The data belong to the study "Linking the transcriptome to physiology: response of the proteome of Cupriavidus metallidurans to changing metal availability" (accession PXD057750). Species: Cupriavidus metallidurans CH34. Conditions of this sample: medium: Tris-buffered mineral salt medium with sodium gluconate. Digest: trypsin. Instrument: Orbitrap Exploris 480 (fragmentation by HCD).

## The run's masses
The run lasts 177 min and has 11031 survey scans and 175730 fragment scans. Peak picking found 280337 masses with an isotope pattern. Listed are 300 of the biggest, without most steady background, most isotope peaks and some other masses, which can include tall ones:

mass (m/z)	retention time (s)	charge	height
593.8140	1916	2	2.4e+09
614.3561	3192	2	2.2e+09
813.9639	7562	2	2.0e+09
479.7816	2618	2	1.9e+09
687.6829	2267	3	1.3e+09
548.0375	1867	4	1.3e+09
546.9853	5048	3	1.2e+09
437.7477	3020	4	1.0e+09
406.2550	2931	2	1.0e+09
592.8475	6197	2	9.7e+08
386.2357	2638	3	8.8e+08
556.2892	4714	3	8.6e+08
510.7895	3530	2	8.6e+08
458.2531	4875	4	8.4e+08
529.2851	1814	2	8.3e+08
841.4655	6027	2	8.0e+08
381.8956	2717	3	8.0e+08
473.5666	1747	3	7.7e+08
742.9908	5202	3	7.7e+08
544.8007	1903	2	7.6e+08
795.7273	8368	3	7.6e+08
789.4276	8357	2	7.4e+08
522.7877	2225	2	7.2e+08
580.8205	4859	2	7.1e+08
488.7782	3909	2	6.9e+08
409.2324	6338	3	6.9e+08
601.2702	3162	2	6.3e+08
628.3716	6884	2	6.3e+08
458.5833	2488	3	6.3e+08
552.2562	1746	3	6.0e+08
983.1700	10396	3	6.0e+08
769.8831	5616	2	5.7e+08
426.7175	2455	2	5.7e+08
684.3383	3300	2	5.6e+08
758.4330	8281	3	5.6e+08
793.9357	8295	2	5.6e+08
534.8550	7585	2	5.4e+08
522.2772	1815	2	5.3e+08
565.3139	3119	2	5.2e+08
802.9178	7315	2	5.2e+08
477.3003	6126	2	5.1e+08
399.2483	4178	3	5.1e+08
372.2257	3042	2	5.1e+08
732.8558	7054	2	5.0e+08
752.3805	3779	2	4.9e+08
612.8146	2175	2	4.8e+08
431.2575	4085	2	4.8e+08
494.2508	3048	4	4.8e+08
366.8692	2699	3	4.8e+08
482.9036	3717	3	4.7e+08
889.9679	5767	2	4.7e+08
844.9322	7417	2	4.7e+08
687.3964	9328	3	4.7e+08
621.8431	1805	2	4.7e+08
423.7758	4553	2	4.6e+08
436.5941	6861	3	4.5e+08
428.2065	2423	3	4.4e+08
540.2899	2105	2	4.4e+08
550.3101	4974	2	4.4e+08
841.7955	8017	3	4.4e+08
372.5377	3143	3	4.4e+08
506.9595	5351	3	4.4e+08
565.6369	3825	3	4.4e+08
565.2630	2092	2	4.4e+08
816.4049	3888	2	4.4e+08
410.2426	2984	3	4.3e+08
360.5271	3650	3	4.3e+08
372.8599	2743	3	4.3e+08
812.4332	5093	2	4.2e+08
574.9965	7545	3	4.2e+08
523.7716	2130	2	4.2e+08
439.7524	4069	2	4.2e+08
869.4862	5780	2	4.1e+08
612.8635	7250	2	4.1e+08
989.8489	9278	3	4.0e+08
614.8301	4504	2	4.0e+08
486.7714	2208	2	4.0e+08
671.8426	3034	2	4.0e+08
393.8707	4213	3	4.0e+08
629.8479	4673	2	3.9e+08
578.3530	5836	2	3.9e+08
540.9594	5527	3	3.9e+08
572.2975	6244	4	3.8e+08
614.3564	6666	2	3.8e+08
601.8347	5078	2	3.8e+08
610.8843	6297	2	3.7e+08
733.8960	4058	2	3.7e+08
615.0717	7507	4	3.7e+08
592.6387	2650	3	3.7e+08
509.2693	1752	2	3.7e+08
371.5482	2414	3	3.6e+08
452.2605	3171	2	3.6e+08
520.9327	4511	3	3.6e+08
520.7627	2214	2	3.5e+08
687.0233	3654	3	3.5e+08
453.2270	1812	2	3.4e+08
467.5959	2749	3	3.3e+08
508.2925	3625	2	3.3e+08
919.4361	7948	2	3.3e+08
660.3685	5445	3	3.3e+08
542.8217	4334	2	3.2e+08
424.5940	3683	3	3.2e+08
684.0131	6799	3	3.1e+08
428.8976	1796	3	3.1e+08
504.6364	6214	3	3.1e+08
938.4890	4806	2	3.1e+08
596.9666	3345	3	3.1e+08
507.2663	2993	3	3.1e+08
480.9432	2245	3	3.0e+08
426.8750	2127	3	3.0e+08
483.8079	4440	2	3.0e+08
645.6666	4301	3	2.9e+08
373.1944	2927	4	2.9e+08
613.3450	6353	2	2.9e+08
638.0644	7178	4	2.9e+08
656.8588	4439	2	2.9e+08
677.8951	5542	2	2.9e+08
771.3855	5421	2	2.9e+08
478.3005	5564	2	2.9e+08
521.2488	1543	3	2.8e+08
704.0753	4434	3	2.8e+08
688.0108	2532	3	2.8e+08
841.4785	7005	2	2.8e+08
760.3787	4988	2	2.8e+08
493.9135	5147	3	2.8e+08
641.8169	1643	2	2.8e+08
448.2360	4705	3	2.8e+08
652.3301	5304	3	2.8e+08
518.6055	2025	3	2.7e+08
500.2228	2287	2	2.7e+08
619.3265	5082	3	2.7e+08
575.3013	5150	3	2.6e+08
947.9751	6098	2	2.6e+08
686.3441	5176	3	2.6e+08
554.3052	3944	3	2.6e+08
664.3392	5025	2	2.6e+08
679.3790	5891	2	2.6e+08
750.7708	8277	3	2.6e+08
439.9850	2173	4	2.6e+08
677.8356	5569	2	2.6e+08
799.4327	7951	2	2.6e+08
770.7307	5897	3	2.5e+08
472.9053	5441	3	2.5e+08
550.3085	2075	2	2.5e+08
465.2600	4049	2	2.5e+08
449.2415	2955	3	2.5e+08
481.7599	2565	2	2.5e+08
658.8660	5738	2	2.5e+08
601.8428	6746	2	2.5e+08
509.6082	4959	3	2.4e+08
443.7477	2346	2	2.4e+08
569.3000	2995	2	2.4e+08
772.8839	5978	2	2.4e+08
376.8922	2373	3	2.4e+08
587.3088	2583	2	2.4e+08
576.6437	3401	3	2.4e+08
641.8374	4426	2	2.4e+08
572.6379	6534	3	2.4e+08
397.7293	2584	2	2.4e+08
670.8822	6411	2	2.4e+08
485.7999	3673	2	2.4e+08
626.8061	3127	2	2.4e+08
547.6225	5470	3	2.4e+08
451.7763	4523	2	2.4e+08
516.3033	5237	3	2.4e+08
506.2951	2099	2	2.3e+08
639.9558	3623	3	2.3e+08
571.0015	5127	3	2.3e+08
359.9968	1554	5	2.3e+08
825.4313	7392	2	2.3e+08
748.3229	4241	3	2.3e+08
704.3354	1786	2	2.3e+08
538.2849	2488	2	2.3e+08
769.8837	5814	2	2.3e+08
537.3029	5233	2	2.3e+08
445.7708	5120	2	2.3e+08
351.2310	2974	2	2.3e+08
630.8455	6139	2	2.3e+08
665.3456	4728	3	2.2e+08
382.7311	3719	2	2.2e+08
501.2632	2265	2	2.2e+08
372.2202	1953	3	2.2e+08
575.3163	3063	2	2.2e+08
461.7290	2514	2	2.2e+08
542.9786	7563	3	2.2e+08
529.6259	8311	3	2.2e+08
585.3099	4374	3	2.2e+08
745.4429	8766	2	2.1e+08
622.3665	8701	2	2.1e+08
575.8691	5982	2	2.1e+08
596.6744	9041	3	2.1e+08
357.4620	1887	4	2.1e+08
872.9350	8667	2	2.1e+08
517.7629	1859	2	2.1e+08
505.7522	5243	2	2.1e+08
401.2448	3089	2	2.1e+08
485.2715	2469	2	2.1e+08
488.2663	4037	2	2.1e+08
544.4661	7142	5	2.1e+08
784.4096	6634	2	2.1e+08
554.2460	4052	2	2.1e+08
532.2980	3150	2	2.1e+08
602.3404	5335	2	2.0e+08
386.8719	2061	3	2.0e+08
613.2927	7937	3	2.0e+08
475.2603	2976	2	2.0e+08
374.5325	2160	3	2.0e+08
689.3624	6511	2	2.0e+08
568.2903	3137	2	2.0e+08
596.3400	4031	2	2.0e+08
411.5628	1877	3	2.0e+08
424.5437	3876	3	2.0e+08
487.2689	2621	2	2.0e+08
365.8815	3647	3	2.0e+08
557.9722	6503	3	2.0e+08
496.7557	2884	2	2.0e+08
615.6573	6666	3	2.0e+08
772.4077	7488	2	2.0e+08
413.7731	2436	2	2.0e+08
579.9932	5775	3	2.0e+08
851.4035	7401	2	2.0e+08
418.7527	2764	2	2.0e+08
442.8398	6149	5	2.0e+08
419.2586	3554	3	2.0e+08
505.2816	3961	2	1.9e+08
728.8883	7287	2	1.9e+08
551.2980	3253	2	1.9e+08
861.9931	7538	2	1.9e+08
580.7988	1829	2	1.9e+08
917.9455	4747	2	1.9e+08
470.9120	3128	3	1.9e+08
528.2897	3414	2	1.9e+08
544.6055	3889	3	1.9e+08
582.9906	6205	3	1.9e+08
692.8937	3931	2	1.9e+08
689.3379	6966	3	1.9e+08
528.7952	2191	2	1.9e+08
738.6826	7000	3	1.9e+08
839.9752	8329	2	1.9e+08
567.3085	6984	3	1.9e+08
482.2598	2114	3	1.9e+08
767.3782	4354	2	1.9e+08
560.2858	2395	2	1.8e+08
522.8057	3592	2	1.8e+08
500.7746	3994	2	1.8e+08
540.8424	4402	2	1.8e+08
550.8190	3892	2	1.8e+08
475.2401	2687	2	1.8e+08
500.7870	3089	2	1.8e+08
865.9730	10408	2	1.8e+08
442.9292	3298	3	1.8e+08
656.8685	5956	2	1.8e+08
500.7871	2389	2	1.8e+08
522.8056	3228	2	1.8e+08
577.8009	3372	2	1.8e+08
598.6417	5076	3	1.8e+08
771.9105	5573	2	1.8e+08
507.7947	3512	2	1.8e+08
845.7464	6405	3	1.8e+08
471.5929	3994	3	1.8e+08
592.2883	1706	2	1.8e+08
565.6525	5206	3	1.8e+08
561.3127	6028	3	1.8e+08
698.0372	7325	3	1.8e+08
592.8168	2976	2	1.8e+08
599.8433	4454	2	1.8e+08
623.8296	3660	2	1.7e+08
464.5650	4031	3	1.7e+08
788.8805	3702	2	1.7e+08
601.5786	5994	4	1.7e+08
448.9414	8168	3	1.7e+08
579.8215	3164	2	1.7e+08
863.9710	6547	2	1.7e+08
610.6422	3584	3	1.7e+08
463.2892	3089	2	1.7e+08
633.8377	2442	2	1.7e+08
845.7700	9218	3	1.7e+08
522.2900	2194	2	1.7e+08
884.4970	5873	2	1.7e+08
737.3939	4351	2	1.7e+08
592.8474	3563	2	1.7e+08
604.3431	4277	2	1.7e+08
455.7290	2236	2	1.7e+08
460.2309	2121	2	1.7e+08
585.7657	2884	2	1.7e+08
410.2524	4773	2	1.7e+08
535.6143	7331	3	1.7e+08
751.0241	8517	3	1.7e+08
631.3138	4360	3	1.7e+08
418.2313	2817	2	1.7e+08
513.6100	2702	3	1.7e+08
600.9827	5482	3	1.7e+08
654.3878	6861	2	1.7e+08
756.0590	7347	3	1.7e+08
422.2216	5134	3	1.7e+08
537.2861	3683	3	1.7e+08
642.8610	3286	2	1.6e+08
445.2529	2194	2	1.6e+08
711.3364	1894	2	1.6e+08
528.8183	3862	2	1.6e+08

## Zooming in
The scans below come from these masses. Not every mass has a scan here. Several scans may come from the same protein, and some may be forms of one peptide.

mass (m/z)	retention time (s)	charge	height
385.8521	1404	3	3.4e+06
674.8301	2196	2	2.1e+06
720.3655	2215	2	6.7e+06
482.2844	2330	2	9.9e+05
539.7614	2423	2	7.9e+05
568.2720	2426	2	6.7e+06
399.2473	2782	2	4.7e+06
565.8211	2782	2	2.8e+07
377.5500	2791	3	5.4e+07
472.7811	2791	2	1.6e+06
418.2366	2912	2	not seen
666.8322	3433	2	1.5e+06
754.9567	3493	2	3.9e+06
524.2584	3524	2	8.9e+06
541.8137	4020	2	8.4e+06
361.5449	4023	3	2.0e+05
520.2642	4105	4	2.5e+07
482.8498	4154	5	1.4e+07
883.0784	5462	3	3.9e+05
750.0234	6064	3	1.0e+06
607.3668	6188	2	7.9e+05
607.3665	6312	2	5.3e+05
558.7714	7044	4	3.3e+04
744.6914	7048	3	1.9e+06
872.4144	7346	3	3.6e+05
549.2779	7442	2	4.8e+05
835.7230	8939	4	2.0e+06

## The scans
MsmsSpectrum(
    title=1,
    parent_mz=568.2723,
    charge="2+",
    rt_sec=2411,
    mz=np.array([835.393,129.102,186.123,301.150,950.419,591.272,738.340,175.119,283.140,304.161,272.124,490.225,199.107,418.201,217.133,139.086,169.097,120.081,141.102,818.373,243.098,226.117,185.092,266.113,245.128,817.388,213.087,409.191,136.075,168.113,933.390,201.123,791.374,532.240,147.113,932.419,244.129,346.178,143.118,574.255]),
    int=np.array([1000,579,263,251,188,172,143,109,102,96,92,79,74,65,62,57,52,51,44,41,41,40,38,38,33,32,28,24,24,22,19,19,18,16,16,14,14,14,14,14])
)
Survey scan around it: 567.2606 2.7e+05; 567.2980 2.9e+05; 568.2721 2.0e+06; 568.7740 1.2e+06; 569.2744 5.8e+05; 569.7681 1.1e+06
Rank 1: GKDPFTGEER [99%]
Interpreted peaks:
* 120.08 = immonium F
* 168.11 = b2-H2O
* 169.10 = b2-NH3
* 175.12 = y1
* 185.09 = int(DP-CO)
* 186.12 = b2
* 213.09 = int(DP)
* 217.13 = int(PF-CO)
* 244.13 = int(KD)
* 245.13 = int(PF)
* 283.14 = b3-H2O
* 301.15 = b3
* 304.16 = y2
* 346.18 = int(PFT)
* 409.19 = y7-H2O 2+
* 418.20 = y7 2+
* 490.23 = y4
* 532.24 = int(PFTGE)
* 591.27 = y5
* 738.34 = y6
* 817.39 = y7-H2O
* 818.37 = y7-NH3
* 835.39 = y7
* 933.39 = y8-NH3
* 950.42 = y8

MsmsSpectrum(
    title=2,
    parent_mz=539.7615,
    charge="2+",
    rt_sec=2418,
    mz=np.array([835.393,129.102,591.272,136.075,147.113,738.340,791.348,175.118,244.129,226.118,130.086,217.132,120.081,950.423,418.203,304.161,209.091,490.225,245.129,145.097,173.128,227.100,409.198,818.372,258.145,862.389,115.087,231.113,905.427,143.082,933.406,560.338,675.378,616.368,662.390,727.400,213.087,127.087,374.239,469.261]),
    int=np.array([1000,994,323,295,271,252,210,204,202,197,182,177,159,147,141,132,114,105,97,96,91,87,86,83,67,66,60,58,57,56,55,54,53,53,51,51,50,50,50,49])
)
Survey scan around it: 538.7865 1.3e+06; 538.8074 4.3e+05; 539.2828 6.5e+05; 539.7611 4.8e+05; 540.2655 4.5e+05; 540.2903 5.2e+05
Compared with scan 1, the neutral mass is about 57.02 Da lighter. Recurring here: that scan's y1, y2, y4, y5, y6, y7, y7 2+ and y8. Moved by the same mass: that scan's b3 to 244.13 (b2 here).
Rank 1: KDPFTGEER [99%]
Interpreted peaks:
* 120.08 = immonium F
* 175.12 = y1
* 213.09 = int(DP)
* 217.13 = int(PF-CO)
* 226.12 = b2-H2O
* 227.10 = b2-NH3
* 244.13 = b2
* 245.13 = int(PF)
* 304.16 = y2
* 409.20 = y7-H2O 2+
* 418.20 = y7 2+
* 490.23 = y4
* 591.27 = y5
* 738.34 = y6
* 818.37 = y7-NH3
* 835.39 = y7
* 950.42 = y8

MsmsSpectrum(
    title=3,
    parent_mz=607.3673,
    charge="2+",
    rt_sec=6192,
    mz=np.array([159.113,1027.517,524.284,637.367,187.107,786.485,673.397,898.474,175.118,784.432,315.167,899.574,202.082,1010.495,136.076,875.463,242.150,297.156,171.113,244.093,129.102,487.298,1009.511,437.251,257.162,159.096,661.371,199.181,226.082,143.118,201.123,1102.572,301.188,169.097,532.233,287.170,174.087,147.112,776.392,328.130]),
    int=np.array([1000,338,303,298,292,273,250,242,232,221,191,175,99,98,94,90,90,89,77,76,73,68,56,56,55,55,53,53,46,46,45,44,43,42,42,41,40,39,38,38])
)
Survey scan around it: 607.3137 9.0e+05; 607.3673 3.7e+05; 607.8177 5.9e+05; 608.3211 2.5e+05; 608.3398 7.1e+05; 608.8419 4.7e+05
Rank 1: NSLIISVAAGIR [99%]
Interpreted peaks:
* 174.09 = a2
* 175.12 = y1
* 202.08 = b2
* 242.15 = int(VAA)
* 287.17 = a3
* 297.16 = b3-H2O
* 315.17 = b3
* 487.30 = y5
* 673.40 = y7
* 786.49 = y8
* 899.57 = y9
Apparently also in the isolation window: SVENFLSYVR (2+), giving b2 187.11, y3 437.25, y4 524.28, y5 637.37, y6 784.43, y7 898.47, y8 1027.52

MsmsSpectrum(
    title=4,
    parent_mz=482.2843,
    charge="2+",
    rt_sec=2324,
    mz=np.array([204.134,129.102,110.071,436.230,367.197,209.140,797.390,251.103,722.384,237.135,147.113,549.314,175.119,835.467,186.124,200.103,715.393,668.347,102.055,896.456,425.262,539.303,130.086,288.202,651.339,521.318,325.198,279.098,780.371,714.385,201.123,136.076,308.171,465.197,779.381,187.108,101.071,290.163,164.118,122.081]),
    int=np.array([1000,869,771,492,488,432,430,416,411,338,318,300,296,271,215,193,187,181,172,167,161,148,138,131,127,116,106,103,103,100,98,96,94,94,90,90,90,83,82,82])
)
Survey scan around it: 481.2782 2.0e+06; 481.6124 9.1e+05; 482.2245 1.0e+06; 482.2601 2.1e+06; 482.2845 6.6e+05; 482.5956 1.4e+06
Rank 1: KLAVETFR [90%]
Interpreted peaks:
* 102.06 = immonium E
* 175.12 = y1
* 651.34 = y5
* 722.38 = y6
* 835.47 = y7
Apparently also in the isolation window: HVAQLVEENHLR (3+), giving b2 237.14, y2 288.20, b3 308.17, y3 425.26, b4 436.23, y4 539.30, b5 549.31, y5 668.35, y6 797.39, y7 896.46

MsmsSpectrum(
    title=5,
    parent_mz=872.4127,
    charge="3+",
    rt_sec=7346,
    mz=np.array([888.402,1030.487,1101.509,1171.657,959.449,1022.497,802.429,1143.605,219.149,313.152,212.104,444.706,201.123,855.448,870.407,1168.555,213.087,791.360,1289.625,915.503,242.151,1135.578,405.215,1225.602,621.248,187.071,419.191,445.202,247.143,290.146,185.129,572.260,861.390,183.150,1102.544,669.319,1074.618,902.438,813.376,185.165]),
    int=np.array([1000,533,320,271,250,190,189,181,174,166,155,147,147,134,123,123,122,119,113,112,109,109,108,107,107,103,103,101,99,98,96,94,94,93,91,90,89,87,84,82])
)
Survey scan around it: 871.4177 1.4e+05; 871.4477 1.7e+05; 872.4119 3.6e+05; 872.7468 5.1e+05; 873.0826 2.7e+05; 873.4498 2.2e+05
Rank 1: AMPNTPALAGMGMTGLAAAPGLSDEDR [90%]
Interpreted peaks:
* 185.13 = int(AL)
* 201.12 = int(LS)
* 212.10 = int(PN)
* 242.15 = int(LAG)
* 290.15 = y2
* 313.15 = int(PNT)
* 419.19 = y3
* 444.71 = y8 2+
* 621.25 = y5
* 791.36 = y7
* 870.41 = y8-H2O
* 888.40 = y8
* 959.45 = y9
* 1030.49 = y10
* 1101.51 = y11

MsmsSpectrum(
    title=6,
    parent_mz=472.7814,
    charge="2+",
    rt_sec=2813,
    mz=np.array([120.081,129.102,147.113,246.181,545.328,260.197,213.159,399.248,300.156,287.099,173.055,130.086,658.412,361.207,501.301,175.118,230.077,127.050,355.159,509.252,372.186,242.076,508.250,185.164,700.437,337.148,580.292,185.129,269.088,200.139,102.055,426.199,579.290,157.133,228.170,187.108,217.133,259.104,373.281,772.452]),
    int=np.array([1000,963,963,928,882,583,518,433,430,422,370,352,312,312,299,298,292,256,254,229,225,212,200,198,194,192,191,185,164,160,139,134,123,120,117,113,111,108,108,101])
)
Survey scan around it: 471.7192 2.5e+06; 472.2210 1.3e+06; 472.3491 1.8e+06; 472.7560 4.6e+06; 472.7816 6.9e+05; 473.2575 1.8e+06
Rank 1: FPAKPASVK [99%]
Interpreted peaks:
* 120.08 = immonium F
* 129.10 = y1-H2O
* 130.09 = y1-NH3
* 147.11 = y1
* 217.13 = a2
* 228.17 = y2-H2O
* 246.18 = y2
* 399.25 = y8 2+
* 501.30 = y5
* 700.44 = y7

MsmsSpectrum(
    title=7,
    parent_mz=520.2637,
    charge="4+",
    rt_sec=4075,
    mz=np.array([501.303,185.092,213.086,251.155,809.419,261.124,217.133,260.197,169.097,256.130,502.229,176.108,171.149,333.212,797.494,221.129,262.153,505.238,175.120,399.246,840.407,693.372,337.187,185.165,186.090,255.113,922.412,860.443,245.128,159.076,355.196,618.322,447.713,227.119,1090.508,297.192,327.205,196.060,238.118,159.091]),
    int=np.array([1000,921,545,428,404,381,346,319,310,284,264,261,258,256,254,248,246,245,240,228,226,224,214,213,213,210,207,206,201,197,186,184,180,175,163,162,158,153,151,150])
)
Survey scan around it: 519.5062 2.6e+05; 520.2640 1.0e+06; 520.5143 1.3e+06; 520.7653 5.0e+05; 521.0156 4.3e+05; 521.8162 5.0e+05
Rank 1: DPFTGEERW(ox)FPAKPASVK [35%]
Interpreted peaks:
* 159.09 = immonium W
* 185.09 = a2
* 213.09 = b2
* 238.12 = int(PAS-H2O)
* 251.16 = y5 2+
* 256.13 = int(PAS)
* 297.19 = int(PAK)
* 333.21 = y3
* 355.20 = int(PASV)
* 399.25 = y8 2+
* 501.30 = y5
* 797.49 = y8
* 809.42 = y14 2+

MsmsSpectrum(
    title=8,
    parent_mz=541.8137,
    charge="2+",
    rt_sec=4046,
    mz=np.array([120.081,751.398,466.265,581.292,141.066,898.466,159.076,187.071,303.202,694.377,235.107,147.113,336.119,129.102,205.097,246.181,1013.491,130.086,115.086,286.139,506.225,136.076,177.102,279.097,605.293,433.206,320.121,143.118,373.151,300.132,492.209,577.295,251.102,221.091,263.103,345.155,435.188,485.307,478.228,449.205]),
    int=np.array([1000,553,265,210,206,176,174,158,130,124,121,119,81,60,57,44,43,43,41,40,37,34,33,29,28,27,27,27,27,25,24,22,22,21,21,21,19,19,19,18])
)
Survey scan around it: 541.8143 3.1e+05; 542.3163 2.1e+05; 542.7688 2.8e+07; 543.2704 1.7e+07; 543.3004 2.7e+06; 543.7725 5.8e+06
Rank 1: DAVGALAPQLK [90%]
Interpreted peaks:
* 129.10 = y1-H2O
* 130.09 = y1-NH3
* 147.11 = y1
* 159.08 = a2
* 187.07 = b2
* 286.14 = b3
* 485.31 = y4
Apparently also in the isolation window: ADFGIDYGVK (2+), giving y2 246.18, y3 303.20, y4 466.27, y5 581.29, y6 694.38, y7 751.40, y8 898.47, y9 1013.49

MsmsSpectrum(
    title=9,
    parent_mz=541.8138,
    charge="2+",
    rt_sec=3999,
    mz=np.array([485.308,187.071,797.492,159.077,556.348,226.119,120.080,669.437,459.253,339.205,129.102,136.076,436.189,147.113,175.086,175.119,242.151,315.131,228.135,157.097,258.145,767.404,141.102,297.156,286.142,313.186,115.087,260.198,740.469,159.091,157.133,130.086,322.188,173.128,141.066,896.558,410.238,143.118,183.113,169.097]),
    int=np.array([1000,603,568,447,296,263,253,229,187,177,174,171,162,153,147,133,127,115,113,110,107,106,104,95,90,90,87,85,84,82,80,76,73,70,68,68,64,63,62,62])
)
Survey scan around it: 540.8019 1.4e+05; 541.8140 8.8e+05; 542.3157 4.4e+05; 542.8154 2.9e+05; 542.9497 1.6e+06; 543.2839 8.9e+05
The same precursor as scan 8. Shared peaks include that scan's b2, b3, y1 and y4.
Rank 1: DAVGALAPQLK [99%]
Interpreted peaks:
* 129.10 = y1-H2O
* 130.09 = y1-NH3
* 141.10 = int(AP-CO)
* 147.11 = y1
* 157.10 = int(VG)
* 159.08 = a2
* 169.10 = int(AP)
* 187.07 = b2
* 226.12 = int(PQ)
* 228.14 = int(AVG)
* 242.15 = int(QL)
* 258.15 = a3
* 260.20 = y2
* 286.14 = b3
* 297.16 = int(APQ)
* 313.19 = int(GALA)
* 339.21 = int(PQL)
* 410.24 = int(LAPQ)
* 485.31 = y4
* 556.35 = y5
* 669.44 = y6
* 740.47 = y7
* 797.49 = y8
* 896.56 = y9

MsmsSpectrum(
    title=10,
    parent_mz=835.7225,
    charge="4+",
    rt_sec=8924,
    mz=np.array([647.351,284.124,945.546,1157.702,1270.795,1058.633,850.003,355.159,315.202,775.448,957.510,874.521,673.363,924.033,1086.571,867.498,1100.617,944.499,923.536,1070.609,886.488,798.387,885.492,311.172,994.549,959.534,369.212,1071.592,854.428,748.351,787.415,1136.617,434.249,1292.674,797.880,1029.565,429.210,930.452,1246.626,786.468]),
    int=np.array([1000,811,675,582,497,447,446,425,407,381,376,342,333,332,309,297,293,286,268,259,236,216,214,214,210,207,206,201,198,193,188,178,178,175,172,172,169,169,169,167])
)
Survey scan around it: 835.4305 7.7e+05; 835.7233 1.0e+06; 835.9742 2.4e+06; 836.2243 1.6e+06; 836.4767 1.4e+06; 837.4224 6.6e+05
Rank 1: LATTLGVQTLAAPDAAFGASNVIVLAVKPQQFK [90%]
Interpreted peaks:
* 284.12 = int(APD)
* 355.16 = int(AAPD)
* 369.21 = b4-H2O
* 647.35 = y5
* 775.45 = y6
* 850.00 = y16 2+
* 867.50 = b9-H2O
* 874.52 = y7
* 885.49 = b9
* 886.49 = b9 M+1
* 923.54 = y17 2+
* 924.03 = y17 2+ M+1
* 945.55 = y8
* 1058.63 = y9
* 1100.62 = y21 2+
* 1157.70 = y10
* 1270.80 = y11

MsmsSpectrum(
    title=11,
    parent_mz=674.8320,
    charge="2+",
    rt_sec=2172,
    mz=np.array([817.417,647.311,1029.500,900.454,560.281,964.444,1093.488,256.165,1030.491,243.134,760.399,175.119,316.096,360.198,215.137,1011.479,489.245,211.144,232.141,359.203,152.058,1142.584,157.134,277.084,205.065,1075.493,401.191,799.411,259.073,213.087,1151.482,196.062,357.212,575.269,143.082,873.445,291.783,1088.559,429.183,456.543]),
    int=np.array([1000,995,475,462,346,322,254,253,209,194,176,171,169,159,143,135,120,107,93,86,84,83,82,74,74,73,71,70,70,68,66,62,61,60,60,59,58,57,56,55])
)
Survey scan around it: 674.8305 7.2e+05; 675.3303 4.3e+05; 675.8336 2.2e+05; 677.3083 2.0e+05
Rank 1: AAIEM(ox)GLSAEQGR [99%]
Interpreted peaks:
* 143.08 = b2
* 175.12 = y1
* 205.07 = int(M(ox)G)
* 232.14 = y2
* 243.13 = int(IE)
* 256.17 = b3
* 259.07 = int(EM(ox)-H2O)
* 277.08 = int(EM(ox))
* 360.20 = y3
* 489.25 = y4
* 560.28 = y5
* 647.31 = y6
* 760.40 = y7
* 799.41 = y8-H2O
* 817.42 = y8
* 900.45 = y9-CH4SO
* 964.44 = y9
* 1029.50 = y10-CH4SO
* 1075.49 = y10-H2O
* 1093.49 = y10
* 1142.58 = y11-CH4SO

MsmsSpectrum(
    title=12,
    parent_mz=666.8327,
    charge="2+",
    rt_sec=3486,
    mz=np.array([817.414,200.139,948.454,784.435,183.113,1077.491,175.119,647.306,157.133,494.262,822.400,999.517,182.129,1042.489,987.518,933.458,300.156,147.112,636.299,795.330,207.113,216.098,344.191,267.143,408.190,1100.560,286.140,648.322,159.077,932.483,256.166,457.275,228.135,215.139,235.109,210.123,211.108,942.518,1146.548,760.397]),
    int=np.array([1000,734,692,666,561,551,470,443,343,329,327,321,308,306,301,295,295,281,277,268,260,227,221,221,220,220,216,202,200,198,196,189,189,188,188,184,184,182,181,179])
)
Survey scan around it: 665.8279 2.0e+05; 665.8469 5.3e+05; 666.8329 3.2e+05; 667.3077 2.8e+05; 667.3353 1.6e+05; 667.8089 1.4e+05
Relative to scan 11, the neutral mass is about 16.00 Da lighter. Shared peaks include that scan's b3, y1, y6, y7 and y8. Shifted by that mass: scan 11's y9 to 948.45, y10 to 1077.49.
Rank 1: AAIEMGLSAEQGR [99%]
Interpreted peaks:
* 175.12 = y1
* 256.17 = b3
* 647.31 = y6
* 760.40 = y7
* 817.41 = y8
* 948.45 = y9
* 1077.49 = y10

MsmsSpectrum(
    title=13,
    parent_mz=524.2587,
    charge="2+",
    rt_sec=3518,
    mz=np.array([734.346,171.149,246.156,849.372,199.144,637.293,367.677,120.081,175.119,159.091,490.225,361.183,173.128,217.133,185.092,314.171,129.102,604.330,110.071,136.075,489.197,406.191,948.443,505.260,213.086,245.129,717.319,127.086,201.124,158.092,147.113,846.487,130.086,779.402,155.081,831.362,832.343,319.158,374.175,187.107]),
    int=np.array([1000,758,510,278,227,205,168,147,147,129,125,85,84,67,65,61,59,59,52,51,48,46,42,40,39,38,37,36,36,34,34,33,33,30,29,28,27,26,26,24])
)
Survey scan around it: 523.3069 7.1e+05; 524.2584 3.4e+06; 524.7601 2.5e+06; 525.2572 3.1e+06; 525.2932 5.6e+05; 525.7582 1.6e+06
Rank 1: VVDPFEDAR [99%]
Interpreted peaks:
* 120.08 = immonium F
* 158.09 = y1-NH3
* 171.15 = a2
* 175.12 = y1
* 185.09 = int(DP-CO)
* 199.14 = b2
* 213.09 = int(DP)
* 217.13 = int(PF-CO)
* 245.13 = int(PF)
* 246.16 = y2
* 314.17 = b3
* 361.18 = y3
* 367.68 = y6 2+
* 489.20 = int(DPFE)
* 490.23 = y4
* 637.29 = y5
* 717.32 = y6-NH3
* 734.35 = y6
* 831.36 = y7-H2O
* 832.34 = y7-NH3
* 849.37 = y7
* 948.44 = y8
Apparently also in the isolation window: AGWMVVSGDK (2+), giving y1 147.11, y3 319.16, y4 406.19, y5 505.26, y6 604.33

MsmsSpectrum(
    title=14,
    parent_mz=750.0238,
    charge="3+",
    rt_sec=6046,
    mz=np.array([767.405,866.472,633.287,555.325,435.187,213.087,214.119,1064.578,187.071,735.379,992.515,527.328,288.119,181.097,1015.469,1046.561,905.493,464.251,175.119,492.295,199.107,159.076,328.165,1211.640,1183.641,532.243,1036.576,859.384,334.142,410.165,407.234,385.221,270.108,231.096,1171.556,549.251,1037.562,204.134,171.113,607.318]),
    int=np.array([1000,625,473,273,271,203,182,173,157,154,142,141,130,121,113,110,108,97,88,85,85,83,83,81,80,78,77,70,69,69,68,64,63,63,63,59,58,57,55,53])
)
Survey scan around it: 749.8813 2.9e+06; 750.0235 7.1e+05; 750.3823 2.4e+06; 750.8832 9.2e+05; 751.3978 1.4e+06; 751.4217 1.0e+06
Rank 1: GGTTYAALTSM(ox)DASGIQDAFVR [90%]
Interpreted peaks:
* 175.12 = y1
* 492.30 = y4
* 607.32 = y5
* 735.38 = b8
* 905.49 = y8
* 992.52 = y9

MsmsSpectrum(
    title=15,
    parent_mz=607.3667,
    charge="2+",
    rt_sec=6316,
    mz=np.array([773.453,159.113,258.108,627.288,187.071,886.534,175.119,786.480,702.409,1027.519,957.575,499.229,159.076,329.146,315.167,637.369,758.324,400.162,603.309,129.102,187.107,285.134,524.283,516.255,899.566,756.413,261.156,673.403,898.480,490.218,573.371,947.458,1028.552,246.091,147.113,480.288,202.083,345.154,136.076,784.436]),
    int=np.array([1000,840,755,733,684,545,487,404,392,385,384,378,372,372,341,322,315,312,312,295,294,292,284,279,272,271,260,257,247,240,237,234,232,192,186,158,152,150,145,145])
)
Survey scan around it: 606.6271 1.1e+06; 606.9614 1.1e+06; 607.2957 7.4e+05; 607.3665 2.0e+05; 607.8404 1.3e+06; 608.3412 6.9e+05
The same precursor as scan 3, but 2 min later. Recurring here: scan 3's b2, b3, y1, y7, y8 and y9.
Rank 1: NSLIISVAAGIR [90%]
Interpreted peaks:
* 175.12 = y1
* 202.08 = b2
* 315.17 = b3
* 673.40 = y7
* 786.48 = y8
* 899.57 = y9
Apparently also in the isolation window: HFDVQMIGGMVLNDNK (3+), giving y1 147.11, y2 261.16, b2 285.13, b3 400.16, b4 499.23, y5 603.31, b5 627.29, y9 947.46

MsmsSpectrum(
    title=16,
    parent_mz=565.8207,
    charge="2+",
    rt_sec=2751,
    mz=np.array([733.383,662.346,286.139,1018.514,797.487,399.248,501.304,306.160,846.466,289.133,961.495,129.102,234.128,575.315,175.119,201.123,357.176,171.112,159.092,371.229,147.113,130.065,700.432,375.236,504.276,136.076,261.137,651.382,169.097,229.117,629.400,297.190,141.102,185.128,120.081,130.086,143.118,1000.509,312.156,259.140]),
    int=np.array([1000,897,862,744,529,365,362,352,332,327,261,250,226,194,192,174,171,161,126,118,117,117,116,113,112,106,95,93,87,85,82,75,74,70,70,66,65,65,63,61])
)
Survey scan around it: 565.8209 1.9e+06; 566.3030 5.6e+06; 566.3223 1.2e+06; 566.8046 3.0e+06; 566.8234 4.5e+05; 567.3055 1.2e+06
Relative to scan 6, the neutral mass is about 186.08 Da heavier. The peaks in common include that scan's y1, y5, y7 and y8 2+.
Rank 1: WFPAKPASVK [99%]
Interpreted peaks:
* 120.08 = immonium F
* 129.10 = y1-H2O
* 130.09 = y1-NH3
* 147.11 = y1
* 159.09 = immonium W
* 297.19 = int(PAK)
* 306.16 = a2
* 399.25 = y8 2+
* 501.30 = y5
* 629.40 = y6
* 700.43 = y7
* 797.49 = y8
Apparently also in the isolation window: IGDLASAEVTR (2+), giving b2 171.11, y1 175.12, b3 286.14, y3 375.24, y4 504.28, y5 575.32, y6 662.35, y7 733.38, y8 846.47, y9 961.50, y10 1018.51

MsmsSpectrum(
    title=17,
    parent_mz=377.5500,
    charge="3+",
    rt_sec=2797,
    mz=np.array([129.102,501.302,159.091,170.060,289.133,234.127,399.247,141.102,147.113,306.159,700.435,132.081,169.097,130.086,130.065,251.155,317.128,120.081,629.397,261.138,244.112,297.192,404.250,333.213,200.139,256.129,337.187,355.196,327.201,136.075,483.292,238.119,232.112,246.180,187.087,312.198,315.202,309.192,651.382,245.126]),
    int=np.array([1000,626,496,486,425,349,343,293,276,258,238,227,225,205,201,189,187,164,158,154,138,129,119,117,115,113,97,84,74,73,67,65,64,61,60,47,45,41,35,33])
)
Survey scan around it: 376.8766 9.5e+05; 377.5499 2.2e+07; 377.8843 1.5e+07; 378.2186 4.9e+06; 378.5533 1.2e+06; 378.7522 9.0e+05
The same neutral mass as scan 16, at another charge. The peaks in common include that scan's y1, y5, y6, y7 and y8 2+.
Rank 1: WFPAKPASVK [99%]
Interpreted peaks:
* 120.08 = immonium F
* 129.10 = y1-H2O
* 130.09 = y1-NH3
* 141.10 = int(PA-CO)
* 147.11 = y1
* 159.09 = immonium W
* 169.10 = int(PA)
* 200.14 = int(AK)
* 238.12 = int(PAS-H2O)
* 245.13 = int(FP)
* 246.18 = y2
* 251.16 = y5 2+
* 256.13 = int(PAS)
* 297.19 = int(PAK)
* 306.16 = a2
* 315.20 = y6 2+
* 333.21 = y3
* 355.20 = b6-H2O 2+
* 399.25 = y8 2+
* 404.25 = y4
* 483.29 = y5-H2O
* 501.30 = y5
* 629.40 = y6
* 700.44 = y7

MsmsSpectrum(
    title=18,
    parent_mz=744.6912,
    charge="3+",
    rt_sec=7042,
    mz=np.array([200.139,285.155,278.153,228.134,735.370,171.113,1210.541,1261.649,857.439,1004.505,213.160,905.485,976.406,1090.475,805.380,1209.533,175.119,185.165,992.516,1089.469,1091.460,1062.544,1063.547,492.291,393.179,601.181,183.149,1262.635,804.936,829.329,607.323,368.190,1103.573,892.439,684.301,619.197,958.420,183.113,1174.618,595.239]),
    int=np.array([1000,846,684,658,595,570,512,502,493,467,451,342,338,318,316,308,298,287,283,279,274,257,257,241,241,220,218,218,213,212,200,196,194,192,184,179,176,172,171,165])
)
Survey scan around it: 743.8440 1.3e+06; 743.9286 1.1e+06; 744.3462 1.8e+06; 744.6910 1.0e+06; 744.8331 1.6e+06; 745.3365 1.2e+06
Compared with scan 14, the neutral mass is about 16.00 Da lighter. Recurring here: scan 14's b8, y1, y4, y5, y8 and y9.
Rank 1: GGTTYAALTSMDASGIQDAFVR [90%]
Interpreted peaks:
* 175.12 = y1
* 368.19 = y6 2+
* 492.29 = y4
* 607.32 = y5
* 735.37 = b8
* 905.49 = y8
* 992.52 = y9
* 1063.55 = y10
Apparently also in the isolation window: NISAVFPDDLLER (2+), giving b2 228.13, y7 857.44, y8 1004.51, y9 1103.57, y10 1174.62, y11 1261.65

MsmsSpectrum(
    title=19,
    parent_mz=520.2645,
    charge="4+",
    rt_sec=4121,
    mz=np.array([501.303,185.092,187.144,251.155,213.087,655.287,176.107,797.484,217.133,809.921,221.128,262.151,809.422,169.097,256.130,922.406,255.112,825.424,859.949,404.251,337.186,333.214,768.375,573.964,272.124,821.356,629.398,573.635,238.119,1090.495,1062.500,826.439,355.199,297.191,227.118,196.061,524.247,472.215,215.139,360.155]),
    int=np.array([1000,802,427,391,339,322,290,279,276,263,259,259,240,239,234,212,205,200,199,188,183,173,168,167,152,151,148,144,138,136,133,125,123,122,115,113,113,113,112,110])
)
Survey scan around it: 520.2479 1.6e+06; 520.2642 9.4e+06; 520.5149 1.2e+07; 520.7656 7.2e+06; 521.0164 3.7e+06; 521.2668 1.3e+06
Rank 1: DPFTGEERW(ox)FPAKPASVK [35%]
Interpreted peaks:
* 169.10 = int(PA)
* 185.09 = a2
* 213.09 = b2
* 238.12 = int(PAS-H2O)
* 251.16 = y5 2+
* 256.13 = int(PAS)
* 297.19 = int(PAK)
* 333.21 = y3
* 355.20 = int(PASV)
* 360.16 = b3
* 404.25 = y4
* 472.22 = int(GEER)
* 501.30 = y5
* 573.64 = y15 3+
* 573.96 = y15 3+ M+1
* 629.40 = y6
* 797.48 = y8
* 809.42 = y14 2+
* 809.92 = y14 2+ M+1
* 859.95 = y15 2+

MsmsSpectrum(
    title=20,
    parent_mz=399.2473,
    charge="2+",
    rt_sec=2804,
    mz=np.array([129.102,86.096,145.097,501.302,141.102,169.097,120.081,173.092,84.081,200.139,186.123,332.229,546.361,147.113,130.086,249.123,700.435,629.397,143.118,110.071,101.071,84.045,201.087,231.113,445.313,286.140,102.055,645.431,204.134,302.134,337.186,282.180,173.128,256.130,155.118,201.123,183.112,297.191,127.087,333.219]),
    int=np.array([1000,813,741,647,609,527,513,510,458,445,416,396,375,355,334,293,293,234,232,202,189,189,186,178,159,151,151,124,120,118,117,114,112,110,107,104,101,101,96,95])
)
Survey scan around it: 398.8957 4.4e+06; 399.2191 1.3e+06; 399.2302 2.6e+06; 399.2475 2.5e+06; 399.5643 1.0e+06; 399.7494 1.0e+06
Compared with scan 6, this peptide measures about 147.07 Da lighter. Recurring here: that scan's y1, y5 and y7.
Rank 1: PAKPASVK [99%]
Interpreted peaks:
* 84.08 = immonium K-NH3
* 129.10 = y1-H2O
* 130.09 = y1-NH3
* 141.10 = a2
* 147.11 = y1
* 169.10 = b2
* 256.13 = int(PAS)
* 297.19 = b3
* 501.30 = y5
* 629.40 = y6
* 700.44 = y7

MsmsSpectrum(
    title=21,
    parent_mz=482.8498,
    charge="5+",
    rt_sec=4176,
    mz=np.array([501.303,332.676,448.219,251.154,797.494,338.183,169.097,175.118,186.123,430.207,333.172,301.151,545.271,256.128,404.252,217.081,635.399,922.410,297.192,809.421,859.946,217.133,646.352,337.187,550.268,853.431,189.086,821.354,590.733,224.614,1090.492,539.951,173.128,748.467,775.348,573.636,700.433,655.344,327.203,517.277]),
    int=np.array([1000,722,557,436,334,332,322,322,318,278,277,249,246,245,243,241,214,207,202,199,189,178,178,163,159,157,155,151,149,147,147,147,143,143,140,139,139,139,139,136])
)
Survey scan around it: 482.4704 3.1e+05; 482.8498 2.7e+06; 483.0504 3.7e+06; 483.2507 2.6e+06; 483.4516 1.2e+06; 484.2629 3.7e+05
Rank 1: FGKDPFTGEERW(ox)FPAKPASVK [35%]
Interpreted peaks:
* 169.10 = int(PA)
* 186.12 = int(GK)
* 224.61 = b4 2+
* 251.15 = y5 2+
* 256.13 = int(PAS)
* 297.19 = int(PAK)
* 301.15 = int(GKD)
* 404.25 = y4
* 430.21 = b4-H2O
* 448.22 = b4
* 501.30 = y5
* 517.28 = a5
* 539.95 = y14 3+
* 545.27 = b5
* 573.64 = y15 3+
* 700.43 = y7
* 797.49 = y8
* 809.42 = y14 2+
* 859.95 = y15 2+
* 1090.49 = b10-H2O

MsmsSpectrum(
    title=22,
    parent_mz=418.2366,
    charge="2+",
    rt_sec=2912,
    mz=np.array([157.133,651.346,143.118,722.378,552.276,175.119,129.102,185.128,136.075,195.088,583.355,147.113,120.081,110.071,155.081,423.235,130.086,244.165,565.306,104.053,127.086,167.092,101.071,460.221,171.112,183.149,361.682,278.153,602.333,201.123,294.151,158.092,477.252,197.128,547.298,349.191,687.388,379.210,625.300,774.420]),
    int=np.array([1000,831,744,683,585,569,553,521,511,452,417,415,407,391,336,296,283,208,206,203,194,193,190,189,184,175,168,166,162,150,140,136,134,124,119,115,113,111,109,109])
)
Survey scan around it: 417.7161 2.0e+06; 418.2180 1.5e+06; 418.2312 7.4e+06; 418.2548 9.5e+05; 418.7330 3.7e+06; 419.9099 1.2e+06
Compared with scan 4, this peptide measures about 128.10 Da lighter. Shared peaks include that scan's y1, y5 and y6.
Rank 1: LAVETFR [95%]
Interpreted peaks:
* 120.08 = immonium F
* 157.13 = a2
* 158.09 = y1-NH3
* 175.12 = y1
* 185.13 = b2
* 423.24 = y3
* 552.28 = y4
* 651.35 = y5
* 722.38 = y6
Apparently also in the isolation window: ALGHVSPIQAMK (3+), giving y1 147.11, y2 278.15, y3 349.19, b4 379.21, y4 477.25, b6 565.31, y6 687.39, y7 774.42

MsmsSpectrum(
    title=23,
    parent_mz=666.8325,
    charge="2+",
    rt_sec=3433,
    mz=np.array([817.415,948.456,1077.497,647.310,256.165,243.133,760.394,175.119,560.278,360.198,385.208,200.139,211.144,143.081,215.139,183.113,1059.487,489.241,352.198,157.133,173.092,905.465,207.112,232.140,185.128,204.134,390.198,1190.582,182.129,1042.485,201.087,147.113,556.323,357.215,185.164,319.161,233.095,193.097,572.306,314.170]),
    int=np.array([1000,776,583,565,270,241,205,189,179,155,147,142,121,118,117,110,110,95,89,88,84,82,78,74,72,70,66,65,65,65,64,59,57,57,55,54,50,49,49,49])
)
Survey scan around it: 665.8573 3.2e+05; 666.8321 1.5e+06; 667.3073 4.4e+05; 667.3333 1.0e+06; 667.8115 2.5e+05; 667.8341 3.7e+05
Same precursor as scan 12. The peaks in common include scan 12's b3, y1, y6, y7, y8, y9 and y10.
Rank 1: AAIEMGLSAEQGR [99%]
Interpreted peaks:
* 143.08 = b2
* 157.13 = int(AI-CO)
* 173.09 = int(AE-CO)
* 175.12 = y1
* 185.13 = int(AI)
* 201.09 = int(AE)
* 215.14 = int(IE-CO)
* 232.14 = y2
* 243.13 = int(IE)
* 256.17 = b3
* 314.17 = int(AIE)
* 357.22 = a4
* 360.20 = y3
* 385.21 = b4
* 489.24 = y4
* 560.28 = y5
* 647.31 = y6
* 760.39 = y7
* 817.42 = y8
* 948.46 = y9
* 1059.49 = y10-H2O
* 1077.50 = y10
* 1190.58 = y11

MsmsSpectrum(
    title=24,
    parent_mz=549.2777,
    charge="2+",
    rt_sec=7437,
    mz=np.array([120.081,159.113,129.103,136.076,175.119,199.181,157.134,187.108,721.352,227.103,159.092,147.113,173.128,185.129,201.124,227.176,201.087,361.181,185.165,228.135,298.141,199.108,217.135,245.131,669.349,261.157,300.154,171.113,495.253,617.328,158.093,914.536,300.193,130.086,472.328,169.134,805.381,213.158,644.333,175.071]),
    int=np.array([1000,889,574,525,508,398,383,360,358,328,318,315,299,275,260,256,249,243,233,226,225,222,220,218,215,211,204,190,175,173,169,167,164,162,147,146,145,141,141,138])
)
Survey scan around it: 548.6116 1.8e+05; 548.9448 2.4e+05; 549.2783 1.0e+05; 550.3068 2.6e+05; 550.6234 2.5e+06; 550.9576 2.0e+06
Rank 1: no reliable match

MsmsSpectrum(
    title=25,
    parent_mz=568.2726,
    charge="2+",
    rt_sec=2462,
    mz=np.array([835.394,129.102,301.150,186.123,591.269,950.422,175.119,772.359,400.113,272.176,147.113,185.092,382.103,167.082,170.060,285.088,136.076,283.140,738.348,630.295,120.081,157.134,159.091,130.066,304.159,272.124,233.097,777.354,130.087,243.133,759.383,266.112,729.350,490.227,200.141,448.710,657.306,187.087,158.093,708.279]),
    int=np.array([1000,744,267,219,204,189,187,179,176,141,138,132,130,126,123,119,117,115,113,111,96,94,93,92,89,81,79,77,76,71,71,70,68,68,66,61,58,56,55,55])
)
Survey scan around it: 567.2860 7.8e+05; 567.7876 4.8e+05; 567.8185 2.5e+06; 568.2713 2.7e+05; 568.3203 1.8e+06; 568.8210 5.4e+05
Same precursor as scan 1. The peaks in common include scan 1's b3, y1, y2, y4, y5, y6, y7 and y8.
Rank 1: GKDPFTGEER [99%]
Interpreted peaks:
* 120.08 = immonium F
* 158.09 = y1-NH3
* 175.12 = y1
* 186.12 = b2
* 283.14 = b3-H2O
* 301.15 = b3
* 304.16 = y2
* 490.23 = y4
* 591.27 = y5
* 738.35 = y6
* 835.39 = y7
* 950.42 = y8

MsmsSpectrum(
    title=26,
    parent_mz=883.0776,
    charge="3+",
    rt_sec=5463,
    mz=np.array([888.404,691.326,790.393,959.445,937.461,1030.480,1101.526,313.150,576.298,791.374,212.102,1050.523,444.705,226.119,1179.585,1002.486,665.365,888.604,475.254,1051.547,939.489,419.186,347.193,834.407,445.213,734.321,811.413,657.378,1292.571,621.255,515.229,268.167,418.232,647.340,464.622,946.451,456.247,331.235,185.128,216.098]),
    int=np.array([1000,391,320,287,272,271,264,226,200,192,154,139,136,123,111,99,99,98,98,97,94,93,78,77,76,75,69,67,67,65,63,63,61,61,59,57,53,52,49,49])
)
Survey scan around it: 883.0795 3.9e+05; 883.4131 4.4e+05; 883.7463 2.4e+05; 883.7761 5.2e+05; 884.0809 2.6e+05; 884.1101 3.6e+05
Compared with scan 5, the neutral mass is about 31.99 Da heavier. Recurring here: scan 5's y3, y5, y8, y8 2+, y9, y10 and y11.
Rank 1: AMPNTPALAGM(ox)GM(ox)TGLAAAPGLSDEDR [85%]
Interpreted peaks:
* 226.12 = int(APG)
* 268.17 = int(PGL)
* 313.15 = int(PNT)
* 419.19 = y3
* 444.71 = y8 2+
* 515.23 = b5
* 621.26 = y5
* 734.32 = y6
* 888.40 = y8
* 959.45 = y9
* 1030.48 = y10
* 1101.53 = y11

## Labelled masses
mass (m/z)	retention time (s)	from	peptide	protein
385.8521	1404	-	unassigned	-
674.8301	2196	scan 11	AAIEM(ox)GLSAEQGR	proC
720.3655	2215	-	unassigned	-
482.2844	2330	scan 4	KLAVETFR	proC
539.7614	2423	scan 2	KDPFTGEER	Histone-like DNA-binding protein (Q1LE22)
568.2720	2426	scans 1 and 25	GKDPFTGEER	Histone-like DNA-binding protein (Q1LE22)
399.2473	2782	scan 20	PAKPASVK	Histone-like DNA-binding protein (Q1LE22)
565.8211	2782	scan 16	WFPAKPASVK	Histone-like DNA-binding protein (Q1LE22)
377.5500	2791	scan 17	WFPAKPASVK	Histone-like DNA-binding protein (Q1LE22)
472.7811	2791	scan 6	FPAKPASVK	Histone-like DNA-binding protein (Q1LE22)
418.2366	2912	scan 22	LAVETFR	proC
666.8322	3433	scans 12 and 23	AAIEMGLSAEQGR	proC
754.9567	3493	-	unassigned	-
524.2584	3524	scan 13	VVDPFEDAR	proC
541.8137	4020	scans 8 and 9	DAVGALAPQLK	proC
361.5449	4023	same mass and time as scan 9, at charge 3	DAVGALAPQLK	proC
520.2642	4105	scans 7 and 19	DPFTGEERW(ox)FPAKPASVK (only a guess)	Histone-like DNA-binding protein (Q1LE22), if the peptide is right
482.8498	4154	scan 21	FGKDPFTGEERW(ox)FPAKPASVK (only a guess)	Histone-like DNA-binding protein (Q1LE22), if the peptide is right
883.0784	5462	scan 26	AMPNTPALAGM(ox)GM(ox)TGLAAAPGLSDEDR	proC
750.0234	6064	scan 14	GGTTYAALTSM(ox)DASGIQDAFVR	proC
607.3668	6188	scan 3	NSLIISVAAGIR	proC
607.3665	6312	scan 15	NSLIISVAAGIR	proC
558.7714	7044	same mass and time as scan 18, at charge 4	GGTTYAALTSMDASGIQDAFVR	proC
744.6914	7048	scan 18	GGTTYAALTSMDASGIQDAFVR	proC
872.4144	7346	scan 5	AMPNTPALAGMGMTGLAAAPGLSDEDR	proC
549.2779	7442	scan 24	unassigned	-
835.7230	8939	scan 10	LATTLGVQTLAAPDAAFGASNVIVLAVKPQQFK	proC

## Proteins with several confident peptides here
- Scans 1, 2, 6, 16, 17, 20 and 25: 5 peptides of Histone-like DNA-binding protein (Rmet_4742, Q1LE22). These scans cover residues 197-216 of its 230 residues. Scans 7, 19 and 21 may belong here too.
- Scans 3, 4, 5, 8, 9, 10, 11, 12, 13, 14, 15, 18, 22, 23 and 26: 9 peptides of Pyrroline-5-carboxylate reductase (proC, Q1LJ65). These scans cover residues 35-43, 46-101, 117-143, 189-209 and 233-254 of its 273 residues.